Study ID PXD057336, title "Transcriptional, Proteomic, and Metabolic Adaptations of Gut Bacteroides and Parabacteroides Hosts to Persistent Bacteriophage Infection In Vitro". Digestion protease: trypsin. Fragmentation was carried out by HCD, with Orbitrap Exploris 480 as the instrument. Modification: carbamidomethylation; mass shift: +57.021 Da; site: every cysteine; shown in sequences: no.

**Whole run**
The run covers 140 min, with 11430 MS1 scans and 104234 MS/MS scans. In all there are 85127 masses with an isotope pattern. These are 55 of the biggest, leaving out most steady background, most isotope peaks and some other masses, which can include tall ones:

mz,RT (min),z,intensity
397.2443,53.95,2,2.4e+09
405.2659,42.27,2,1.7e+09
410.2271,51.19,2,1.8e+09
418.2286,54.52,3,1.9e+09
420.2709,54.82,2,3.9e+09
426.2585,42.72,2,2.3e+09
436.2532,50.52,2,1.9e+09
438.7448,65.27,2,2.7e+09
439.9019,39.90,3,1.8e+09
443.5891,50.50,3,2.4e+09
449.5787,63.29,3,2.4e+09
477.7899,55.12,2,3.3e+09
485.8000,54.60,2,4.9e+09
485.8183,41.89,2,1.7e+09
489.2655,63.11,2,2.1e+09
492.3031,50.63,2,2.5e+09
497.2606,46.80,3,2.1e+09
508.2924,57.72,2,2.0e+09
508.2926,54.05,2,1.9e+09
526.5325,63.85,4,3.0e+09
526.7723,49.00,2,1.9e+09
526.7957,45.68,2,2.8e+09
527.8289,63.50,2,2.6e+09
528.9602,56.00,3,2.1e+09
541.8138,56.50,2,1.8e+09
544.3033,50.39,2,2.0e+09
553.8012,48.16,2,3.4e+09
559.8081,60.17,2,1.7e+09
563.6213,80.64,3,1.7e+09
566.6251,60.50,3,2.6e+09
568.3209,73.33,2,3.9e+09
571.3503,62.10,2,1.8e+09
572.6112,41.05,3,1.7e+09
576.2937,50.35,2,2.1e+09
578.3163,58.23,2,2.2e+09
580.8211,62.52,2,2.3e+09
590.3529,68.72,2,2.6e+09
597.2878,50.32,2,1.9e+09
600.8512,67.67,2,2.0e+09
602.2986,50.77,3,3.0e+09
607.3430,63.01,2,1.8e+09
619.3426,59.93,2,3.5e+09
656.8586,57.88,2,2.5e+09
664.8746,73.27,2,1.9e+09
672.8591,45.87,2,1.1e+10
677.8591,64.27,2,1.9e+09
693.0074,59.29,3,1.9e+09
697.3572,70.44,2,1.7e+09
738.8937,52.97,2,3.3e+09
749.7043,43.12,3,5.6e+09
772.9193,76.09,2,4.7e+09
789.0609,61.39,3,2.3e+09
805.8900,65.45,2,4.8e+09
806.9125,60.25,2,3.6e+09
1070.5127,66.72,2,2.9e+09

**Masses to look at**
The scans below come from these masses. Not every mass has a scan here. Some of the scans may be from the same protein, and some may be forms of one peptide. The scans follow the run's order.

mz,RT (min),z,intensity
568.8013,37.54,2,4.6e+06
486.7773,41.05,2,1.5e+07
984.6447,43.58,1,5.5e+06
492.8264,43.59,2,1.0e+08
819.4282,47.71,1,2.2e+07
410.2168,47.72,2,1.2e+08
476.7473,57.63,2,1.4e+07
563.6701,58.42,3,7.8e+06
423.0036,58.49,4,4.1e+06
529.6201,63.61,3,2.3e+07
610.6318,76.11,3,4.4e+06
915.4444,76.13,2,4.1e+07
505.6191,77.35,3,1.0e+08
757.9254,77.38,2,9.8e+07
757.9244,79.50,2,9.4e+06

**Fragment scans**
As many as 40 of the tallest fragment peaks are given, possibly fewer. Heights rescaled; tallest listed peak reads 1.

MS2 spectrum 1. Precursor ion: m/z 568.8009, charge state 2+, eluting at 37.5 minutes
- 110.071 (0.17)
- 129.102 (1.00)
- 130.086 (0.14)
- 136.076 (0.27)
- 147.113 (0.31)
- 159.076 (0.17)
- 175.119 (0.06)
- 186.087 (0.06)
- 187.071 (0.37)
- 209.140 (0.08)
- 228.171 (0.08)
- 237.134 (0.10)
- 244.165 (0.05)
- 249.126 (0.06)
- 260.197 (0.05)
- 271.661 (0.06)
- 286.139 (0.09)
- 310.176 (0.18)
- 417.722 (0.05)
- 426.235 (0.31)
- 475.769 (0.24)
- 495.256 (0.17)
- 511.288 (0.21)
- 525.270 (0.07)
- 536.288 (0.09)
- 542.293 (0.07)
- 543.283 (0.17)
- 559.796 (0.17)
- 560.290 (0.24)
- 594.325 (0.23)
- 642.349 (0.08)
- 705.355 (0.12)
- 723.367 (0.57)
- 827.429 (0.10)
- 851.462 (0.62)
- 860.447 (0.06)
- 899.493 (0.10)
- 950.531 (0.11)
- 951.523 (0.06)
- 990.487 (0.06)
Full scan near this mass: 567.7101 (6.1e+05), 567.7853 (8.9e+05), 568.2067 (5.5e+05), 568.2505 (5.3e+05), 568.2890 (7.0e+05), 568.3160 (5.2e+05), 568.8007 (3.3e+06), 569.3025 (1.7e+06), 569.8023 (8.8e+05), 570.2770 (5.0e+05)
Fragment ions:
147.113,y1
310.176,y2
495.256,y4
594.325,y5
723.367,y6
851.462,y7
426.235,y7²⁺
950.531,y8
475.769,y8²⁺
511.288,y9²⁺
187.071,b2
286.139,b3
543.283,b5
642.349,b6
827.429,b8
990.487,b9
129.102,y1-H2O
130.086,y1-NH3
705.355,y6-H2O
417.722,y7-NH3²⁺
525.270,b5-H2O
159.076,a2
559.796,prec-H2O²⁺
560.290,prec-NH3²⁺
186.087,int GQ
228.171,int VK
136.076,imm(Y)
Best candidate: DAVKEVGQYK - high, 99%
Protein: Large ribosomal subunit protein bL9 (rplI, A0A139KNQ1, Bacteroides intestinalis)

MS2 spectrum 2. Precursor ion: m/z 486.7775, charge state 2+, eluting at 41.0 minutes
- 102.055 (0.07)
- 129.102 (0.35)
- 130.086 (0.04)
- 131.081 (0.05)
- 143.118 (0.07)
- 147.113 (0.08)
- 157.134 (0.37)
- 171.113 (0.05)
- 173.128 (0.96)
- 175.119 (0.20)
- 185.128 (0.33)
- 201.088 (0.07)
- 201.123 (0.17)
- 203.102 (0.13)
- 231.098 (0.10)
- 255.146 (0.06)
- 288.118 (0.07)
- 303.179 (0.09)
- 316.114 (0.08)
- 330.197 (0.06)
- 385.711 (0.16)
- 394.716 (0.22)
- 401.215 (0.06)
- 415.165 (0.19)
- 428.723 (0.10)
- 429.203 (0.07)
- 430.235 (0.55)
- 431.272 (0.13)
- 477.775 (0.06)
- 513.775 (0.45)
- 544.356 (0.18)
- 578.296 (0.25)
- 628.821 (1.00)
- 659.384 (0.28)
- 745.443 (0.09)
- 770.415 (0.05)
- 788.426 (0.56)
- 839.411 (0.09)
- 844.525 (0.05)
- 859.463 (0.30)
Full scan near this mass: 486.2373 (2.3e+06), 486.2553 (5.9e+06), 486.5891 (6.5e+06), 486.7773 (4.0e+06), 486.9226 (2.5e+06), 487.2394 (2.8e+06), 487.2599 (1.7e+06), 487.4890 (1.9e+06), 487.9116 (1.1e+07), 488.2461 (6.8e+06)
Fragment ions:
175.119,y1
303.179,y2
431.272,y3
544.356,y4
659.384,y5
330.197,y5²⁺
788.426,y6
394.716,y6²⁺
859.463,y7
430.235,y7²⁺
185.128,b2
770.415,y6-H2O
385.711,y6-H2O²⁺
157.134,a2
477.775,prec-H2O²⁺
201.088,int AE
316.114,int AED
102.055,imm(E)
Best candidate: LAEDLKQR - high, 99%
Protein: Large ribosomal subunit protein bL9 (rplI, A0A139KNQ1, Bacteroides intestinalis)

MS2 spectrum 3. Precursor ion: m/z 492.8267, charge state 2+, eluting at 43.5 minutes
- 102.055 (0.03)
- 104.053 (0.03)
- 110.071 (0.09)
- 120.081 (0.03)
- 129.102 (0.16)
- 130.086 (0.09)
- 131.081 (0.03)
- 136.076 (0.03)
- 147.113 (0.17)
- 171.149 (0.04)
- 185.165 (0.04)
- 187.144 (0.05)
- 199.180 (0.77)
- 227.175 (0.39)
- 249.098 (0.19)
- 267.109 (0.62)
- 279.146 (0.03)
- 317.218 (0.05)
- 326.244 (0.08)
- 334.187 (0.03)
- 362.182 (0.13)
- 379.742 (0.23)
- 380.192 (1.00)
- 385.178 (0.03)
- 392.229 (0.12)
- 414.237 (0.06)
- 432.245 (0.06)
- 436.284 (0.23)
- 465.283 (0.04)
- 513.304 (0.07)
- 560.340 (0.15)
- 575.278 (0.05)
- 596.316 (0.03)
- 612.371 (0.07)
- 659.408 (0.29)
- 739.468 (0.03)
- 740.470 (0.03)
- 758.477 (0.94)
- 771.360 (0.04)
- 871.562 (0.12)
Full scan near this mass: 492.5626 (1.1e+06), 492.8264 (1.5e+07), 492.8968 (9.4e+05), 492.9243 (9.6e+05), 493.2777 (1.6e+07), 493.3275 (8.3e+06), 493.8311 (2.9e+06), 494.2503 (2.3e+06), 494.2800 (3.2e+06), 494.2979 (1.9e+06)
Fragment ions:
147.113,y1
317.218,y3
432.245,y4
560.340,y5
659.408,y6
758.477,y7
379.742,y7²⁺
871.562,y8
436.284,y8²⁺
227.175,b2
326.244,b3
739.468,b7
129.102,y1-H2O
130.086,y1-NH3
414.237,y4-H2O
740.470,y7-H2O
199.180,a2
Best candidate: IIVVKDAVK - high, 99%
Protein: Large ribosomal subunit protein bL9 (rplI, A0A139KNQ1, Bacteroides intestinalis)

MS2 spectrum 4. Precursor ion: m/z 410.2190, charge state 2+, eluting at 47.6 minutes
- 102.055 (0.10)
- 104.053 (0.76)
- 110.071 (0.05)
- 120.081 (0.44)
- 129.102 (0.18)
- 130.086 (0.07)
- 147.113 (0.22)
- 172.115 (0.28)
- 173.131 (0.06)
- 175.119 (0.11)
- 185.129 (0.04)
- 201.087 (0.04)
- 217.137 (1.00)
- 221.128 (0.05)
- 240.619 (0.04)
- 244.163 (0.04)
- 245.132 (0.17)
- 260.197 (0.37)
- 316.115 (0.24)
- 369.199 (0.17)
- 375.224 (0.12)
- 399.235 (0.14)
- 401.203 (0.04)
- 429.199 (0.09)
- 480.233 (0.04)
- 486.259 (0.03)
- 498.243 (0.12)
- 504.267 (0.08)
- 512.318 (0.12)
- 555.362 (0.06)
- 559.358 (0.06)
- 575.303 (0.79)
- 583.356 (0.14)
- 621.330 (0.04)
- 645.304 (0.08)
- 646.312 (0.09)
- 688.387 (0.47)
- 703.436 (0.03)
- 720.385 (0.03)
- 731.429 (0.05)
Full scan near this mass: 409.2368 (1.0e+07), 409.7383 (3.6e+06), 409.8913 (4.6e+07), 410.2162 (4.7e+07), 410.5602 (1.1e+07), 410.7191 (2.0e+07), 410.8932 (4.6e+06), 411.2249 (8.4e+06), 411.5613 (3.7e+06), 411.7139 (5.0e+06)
Fragment ions:
147.113,y1
260.197,y2
375.224,y3
504.267,y4
575.303,y5
688.387,y6
245.132,b2
129.102,y1-H2O
130.086,y1-NH3
486.259,y4-H2O
217.137,a2
185.129,int LA
201.087,int AE
316.115,int AED
429.199,int LAED
102.055,imm(E)
104.053,imm(M)
Best candidate: MLAEDLK - high, 99%
Protein: Large ribosomal subunit protein bL9 (rplI, A0A139KNQ1, Bacteroides intestinalis)
Probable co-eluting peptide: RLELAFEGHR (3+), giving y1 175.119, y3 369.199, b3 399.235, y4 498.243, b4 512.318, b5 583.356

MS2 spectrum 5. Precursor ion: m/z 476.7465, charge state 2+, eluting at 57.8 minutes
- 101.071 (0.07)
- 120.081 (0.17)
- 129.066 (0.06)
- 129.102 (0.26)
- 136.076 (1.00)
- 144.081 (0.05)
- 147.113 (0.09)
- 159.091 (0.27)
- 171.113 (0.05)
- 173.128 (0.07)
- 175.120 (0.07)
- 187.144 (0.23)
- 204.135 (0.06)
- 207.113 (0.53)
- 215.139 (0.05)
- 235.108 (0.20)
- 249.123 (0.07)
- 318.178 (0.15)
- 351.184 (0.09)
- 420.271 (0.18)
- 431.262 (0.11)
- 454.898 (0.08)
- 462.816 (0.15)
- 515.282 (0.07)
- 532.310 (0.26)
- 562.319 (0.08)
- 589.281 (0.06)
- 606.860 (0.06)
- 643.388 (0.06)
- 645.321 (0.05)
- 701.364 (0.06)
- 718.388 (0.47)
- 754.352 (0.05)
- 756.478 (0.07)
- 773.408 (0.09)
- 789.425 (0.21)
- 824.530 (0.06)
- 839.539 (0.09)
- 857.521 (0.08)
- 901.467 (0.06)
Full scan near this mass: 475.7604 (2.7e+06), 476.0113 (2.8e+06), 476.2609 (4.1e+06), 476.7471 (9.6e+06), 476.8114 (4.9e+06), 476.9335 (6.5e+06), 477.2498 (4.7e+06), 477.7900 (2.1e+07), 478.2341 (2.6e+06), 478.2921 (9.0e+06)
Fragment ions:
147.113,y1
204.135,y2
318.178,y3
431.262,y4
532.310,y5
718.388,y6
789.425,y7
235.108,b2
129.102,y1-H2O
515.282,y5-NH3
701.364,y6-NH3
351.184,y6-NH3²⁺
207.113,a2
187.144,int TL-CO
215.139,int TL
136.076,imm(Y)
159.091,imm(W)
Best candidate: YAWTLNGK - high, 99%
Protein: DUF5074 domain-containing protein (EAJ06_12575, A0A4Q5HDN8, Bacteroides intestinalis)

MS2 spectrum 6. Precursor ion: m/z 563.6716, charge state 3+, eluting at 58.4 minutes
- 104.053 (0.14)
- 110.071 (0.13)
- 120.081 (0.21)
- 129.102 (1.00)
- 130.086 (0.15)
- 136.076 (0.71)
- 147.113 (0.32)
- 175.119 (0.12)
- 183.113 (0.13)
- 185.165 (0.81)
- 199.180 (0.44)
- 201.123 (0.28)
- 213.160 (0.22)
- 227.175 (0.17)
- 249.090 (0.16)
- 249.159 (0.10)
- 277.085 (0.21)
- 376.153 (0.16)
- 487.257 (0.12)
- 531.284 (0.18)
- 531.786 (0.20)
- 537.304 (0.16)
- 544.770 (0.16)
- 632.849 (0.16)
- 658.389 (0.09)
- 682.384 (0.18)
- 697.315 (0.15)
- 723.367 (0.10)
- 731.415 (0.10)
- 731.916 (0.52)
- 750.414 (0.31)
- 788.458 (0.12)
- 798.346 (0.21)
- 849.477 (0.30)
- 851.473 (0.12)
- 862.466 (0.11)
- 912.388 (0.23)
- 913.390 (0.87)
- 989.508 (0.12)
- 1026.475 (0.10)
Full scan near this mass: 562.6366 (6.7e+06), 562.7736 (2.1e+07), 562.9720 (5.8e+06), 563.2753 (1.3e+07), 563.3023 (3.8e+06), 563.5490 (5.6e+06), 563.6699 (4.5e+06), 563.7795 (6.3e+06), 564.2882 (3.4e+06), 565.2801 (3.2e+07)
Relative to scan 3, the neutral mass is about 704.35 Da heavier. The peaks in common include that scan's b2 and y1. Moved by the same mass, divided by the ion's charge: scan 3's y7²⁺ to 731.916 (y13²⁺ here), y8²⁺ to 788.458 (y14²⁺ here).
Fragment ions:
147.113,y1
723.367,y6
632.849,y11²⁺
682.384,y12²⁺
731.916,y13²⁺
788.458,y14²⁺
227.175,b2
129.102,y1-H2O
130.086,y1-NH3
199.180,a2
136.076,imm(Y)
Best candidate: IIVVKDAVKEVGQYK - high, 99%
Protein: Large ribosomal subunit protein bL9 (rplI, A0A139KNQ1, Bacteroides intestinalis)

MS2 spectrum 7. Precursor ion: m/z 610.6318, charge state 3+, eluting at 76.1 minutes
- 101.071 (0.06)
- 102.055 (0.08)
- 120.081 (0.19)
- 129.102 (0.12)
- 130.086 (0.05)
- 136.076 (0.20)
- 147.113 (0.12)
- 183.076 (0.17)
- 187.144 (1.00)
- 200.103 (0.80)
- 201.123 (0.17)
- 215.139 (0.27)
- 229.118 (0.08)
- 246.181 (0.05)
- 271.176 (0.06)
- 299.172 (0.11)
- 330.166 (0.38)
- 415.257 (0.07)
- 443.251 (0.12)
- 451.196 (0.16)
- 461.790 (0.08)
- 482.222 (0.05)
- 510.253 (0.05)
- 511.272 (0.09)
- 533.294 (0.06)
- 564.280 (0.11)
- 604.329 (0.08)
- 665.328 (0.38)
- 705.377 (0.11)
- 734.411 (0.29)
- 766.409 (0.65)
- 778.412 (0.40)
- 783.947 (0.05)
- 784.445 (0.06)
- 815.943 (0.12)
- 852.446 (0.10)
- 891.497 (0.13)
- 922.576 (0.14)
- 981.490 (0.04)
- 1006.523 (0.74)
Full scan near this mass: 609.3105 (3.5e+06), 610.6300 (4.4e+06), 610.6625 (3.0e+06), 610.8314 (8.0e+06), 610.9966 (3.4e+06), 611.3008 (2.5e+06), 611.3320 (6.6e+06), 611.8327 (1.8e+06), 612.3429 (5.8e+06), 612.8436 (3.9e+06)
Fragment ions:
147.113,y1
533.294,y5
604.329,y6
705.377,y7
852.446,y8
981.490,y9
229.118,b2
129.102,y1-H2O
130.086,y1-NH3
102.055,a1
201.123,a2
120.081,imm(F)
136.076,imm(Y)
Best candidate: EVSTTPAYEFTATDLGK - fairly high, 90%
Protein: DUF5074 domain-containing protein (EAJ06_12575, A0A4Q5HDN8, Bacteroides intestinalis)
Probable co-eluting peptide: TIDIITLGCSK (2+), giving b2 215.139, b3 330.166, b4 443.251, y4 451.196, y5 564.280, y6 665.328, y7 778.412, y8 891.497, y9 1006.523

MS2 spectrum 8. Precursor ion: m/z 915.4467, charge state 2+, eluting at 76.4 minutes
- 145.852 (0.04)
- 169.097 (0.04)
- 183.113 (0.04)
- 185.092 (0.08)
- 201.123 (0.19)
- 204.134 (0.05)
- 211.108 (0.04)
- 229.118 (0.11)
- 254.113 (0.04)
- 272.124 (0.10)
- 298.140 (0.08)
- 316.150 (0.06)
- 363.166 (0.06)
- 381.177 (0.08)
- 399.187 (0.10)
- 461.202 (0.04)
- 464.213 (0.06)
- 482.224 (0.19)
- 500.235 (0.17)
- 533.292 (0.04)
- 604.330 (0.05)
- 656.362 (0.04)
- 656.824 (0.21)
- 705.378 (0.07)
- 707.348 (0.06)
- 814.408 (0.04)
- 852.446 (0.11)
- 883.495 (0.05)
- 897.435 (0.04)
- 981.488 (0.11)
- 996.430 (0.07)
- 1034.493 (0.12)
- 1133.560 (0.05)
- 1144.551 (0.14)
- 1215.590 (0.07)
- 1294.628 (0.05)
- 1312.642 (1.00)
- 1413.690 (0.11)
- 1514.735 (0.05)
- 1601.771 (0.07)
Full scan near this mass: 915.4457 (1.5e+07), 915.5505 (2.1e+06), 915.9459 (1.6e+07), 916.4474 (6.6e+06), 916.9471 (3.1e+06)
The same neutral mass as scan 7, in a different charge state and at about the same time. Shared peaks include scan 7's b2, y5, y6, y7, y8 and y9.
Fragment ions:
204.134,y2
533.292,y5
604.330,y6
705.378,y7
852.446,y8
981.488,y9
1144.551,y10
1215.590,y11
1312.642,y12
656.824,y12²⁺
1413.690,y13
707.348,y13²⁺
1514.735,y14
1601.771,y15
229.118,b2
316.150,b3
1294.628,y12-H2O
211.108,b2-H2O
298.140,b3-H2O
399.187,b4-H2O
500.235,b5-H2O
201.123,a2
169.097,int PA
461.202,int PAYE
Best candidate: EVSTTPAYEFTATDLGK - high, 99%
Protein: DUF5074 domain-containing protein (EAJ06_12575, A0A4Q5HDN8, Bacteroides intestinalis)

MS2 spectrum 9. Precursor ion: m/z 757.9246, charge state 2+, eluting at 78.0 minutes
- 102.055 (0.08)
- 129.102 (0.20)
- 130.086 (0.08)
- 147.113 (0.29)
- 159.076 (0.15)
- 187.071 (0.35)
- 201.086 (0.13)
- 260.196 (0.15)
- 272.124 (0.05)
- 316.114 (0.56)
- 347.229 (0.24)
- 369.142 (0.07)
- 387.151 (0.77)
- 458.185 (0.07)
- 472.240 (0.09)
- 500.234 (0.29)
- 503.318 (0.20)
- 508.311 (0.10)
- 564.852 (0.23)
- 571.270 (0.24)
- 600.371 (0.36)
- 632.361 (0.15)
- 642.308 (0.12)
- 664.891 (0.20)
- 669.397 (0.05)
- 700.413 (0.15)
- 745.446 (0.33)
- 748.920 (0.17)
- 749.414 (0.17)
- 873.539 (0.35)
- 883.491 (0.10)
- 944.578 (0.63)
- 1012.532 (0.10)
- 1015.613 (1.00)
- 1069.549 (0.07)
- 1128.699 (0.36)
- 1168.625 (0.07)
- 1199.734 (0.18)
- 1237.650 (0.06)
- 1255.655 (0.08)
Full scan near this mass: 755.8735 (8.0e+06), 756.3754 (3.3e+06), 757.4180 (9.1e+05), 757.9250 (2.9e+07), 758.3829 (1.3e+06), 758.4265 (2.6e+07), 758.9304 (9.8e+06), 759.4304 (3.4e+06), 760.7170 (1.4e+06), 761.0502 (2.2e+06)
Fragment ions:
147.113,y1
260.196,y2
347.229,y3
503.318,y5
632.361,y6
745.446,y7
873.539,y8
944.578,y9
1015.613,y10
508.311,y10²⁺
1128.699,y11
564.852,y11²⁺
1199.734,y12
600.371,y12²⁺
664.891,y13²⁺
700.413,y14²⁺
187.071,b2
316.114,b3
387.151,b4
500.234,b5
571.270,b6
642.308,b7
883.491,b9
1012.532,b10
1069.549,b11
1168.625,b12
1255.655,b13
129.102,y1-H2O
130.086,y1-NH3
369.142,b4-H2O
1237.650,b13-H2O
159.076,a2
472.240,a5
748.920,prec-H2O²⁺
749.414,prec-NH3²⁺
201.086,int AE
272.124,int AEA
102.055,imm(E)
Best candidate: DAEALAAKLEGVSLK - high, 99%
Protein: Large ribosomal subunit protein bL9 (rplI, A0A139KNQ1, Bacteroides intestinalis)

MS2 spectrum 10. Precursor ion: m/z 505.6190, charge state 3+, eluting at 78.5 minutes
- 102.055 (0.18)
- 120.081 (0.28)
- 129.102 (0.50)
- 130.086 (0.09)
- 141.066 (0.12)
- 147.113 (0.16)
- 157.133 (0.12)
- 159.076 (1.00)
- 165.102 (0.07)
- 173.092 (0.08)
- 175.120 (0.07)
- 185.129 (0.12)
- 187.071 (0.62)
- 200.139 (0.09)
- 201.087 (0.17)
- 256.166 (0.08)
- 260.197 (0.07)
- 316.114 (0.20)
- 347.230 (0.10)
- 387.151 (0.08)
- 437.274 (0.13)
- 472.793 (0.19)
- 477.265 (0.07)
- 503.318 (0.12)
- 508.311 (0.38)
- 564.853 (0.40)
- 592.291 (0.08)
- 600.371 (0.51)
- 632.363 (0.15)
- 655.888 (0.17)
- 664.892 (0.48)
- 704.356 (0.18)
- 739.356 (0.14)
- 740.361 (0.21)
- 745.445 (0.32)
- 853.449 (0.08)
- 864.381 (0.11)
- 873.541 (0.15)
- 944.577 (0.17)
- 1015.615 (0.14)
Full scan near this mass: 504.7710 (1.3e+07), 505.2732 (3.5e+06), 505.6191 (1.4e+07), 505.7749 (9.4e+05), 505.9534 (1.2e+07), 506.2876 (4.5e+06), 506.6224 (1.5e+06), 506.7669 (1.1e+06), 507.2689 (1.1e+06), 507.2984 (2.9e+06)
Same neutral mass as scan 9, at another charge and at about the same time. Recurring here: scan 9's y7, y8, y9, y10, y10²⁺, y11²⁺, y12²⁺ and y13²⁺.
Fragment ions:
147.113,y1
260.197,y2
347.230,y3
503.318,y5
632.363,y6
745.445,y7
873.541,y8
437.274,y8²⁺
944.577,y9
472.793,y9²⁺
1015.615,y10
508.311,y10²⁺
564.853,y11²⁺
600.371,y12²⁺
664.892,y13²⁺
187.071,b2
316.114,b3
387.151,b4
129.102,y1-H2O
130.086,y1-NH3
655.888,y13-H2O²⁺
159.076,a2
157.133,int AL-CO
173.092,int AE-CO
185.129,int AL
200.139,int AK
201.087,int AE
256.166,int ALA
102.055,imm(E)
Best candidate: DAEALAAKLEGVSLK - high, 99%
Protein: Large ribosomal subunit protein bL9 (rplI, A0A139KNQ1, Bacteroides intestinalis)

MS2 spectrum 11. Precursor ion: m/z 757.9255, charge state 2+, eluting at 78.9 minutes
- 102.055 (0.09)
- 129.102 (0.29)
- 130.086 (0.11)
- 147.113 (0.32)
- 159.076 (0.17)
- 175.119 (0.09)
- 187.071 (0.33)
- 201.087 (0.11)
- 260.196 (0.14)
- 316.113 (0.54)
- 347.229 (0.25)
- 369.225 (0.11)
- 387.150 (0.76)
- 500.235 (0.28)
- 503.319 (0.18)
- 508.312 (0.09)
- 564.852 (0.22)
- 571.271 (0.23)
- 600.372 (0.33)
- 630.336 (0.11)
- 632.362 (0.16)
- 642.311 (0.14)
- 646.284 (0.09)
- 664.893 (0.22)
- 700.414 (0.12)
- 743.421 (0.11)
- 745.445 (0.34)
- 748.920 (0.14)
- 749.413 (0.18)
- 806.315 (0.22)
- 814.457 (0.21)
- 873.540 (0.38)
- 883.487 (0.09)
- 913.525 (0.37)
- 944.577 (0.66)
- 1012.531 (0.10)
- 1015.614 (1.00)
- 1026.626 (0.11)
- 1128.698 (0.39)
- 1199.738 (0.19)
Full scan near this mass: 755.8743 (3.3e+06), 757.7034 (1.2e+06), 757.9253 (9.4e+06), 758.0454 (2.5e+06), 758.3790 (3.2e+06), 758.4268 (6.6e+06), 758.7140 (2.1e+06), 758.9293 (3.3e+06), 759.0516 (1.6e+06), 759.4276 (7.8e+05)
The same neutral mass as scan 10, at another charge and at about the same time. Recurring here: that scan's y7, y8, y9, y10, y10²⁺, y11²⁺, y12²⁺ and y13²⁺.
Fragment ions:
147.113,y1
260.196,y2
347.229,y3
503.319,y5
632.362,y6
745.445,y7
873.540,y8
944.577,y9
1015.614,y10
508.312,y10²⁺
1128.698,y11
564.852,y11²⁺
1199.738,y12
600.372,y12²⁺
664.893,y13²⁺
700.414,y14²⁺
187.071,b2
316.113,b3
387.150,b4
500.235,b5
571.271,b6
642.311,b7
883.487,b9
1012.531,b10
129.102,y1-H2O
130.086,y1-NH3
159.076,a2
748.920,prec-H2O²⁺
749.413,prec-NH3²⁺
201.087,int AE
102.055,imm(E)
Best candidate: DAEALAAKLEGVSLK - high, 99%
Protein: Large ribosomal subunit protein bL9 (rplI, A0A139KNQ1, Bacteroides intestinalis)
Probable co-eluting peptide: KCEEVCPQNTIVALNFPPR (3+), giving y1 175.119, y3 369.225, y5 630.336, b5 646.284, y6 743.421, b6 806.315, y7 814.457, y8 913.525

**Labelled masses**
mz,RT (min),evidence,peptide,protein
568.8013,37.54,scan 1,DAVKEVGQYK,rplI
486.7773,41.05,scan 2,LAEDLKQR,rplI
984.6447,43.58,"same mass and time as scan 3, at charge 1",IIVVKDAVK,rplI
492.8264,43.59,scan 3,IIVVKDAVK,rplI
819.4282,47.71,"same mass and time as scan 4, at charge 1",MLAEDLK,rplI
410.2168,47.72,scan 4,MLAEDLK,rplI
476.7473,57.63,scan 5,YAWTLNGK,DUF5074 domain-containing protein (A0A4Q5HDN8)
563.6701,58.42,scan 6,IIVVKDAVKEVGQYK,rplI
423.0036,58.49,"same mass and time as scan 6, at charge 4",IIVVKDAVKEVGQYK,rplI
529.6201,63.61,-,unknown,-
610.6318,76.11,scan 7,EVSTTPAYEFTATDLGK,DUF5074 domain-containing protein (A0A4Q5HDN8)
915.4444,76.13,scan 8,EVSTTPAYEFTATDLGK,DUF5074 domain-containing protein (A0A4Q5HDN8)
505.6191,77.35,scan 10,DAEALAAKLEGVSLK,rplI
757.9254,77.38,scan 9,DAEALAAKLEGVSLK,rplI
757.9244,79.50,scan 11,DAEALAAKLEGVSLK,rplI

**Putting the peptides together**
- Scans 1, 2, 3, 4, 6, 9, 10 and 11: 6 peptides of Large ribosomal subunit protein bL9 (rplI, A0A139KNQ1, Bacteroides intestinalis). These scans cover residues 46-54, 64-78 and 113-127 of its 149 residues.
- Scans 5, 7 and 8: 2 peptides of DUF5074 domain-containing protein (EAJ06_12575, A0A4Q5HDN8, Bacteroides intestinalis). These scans cover residues 64-88 of its 451 residues.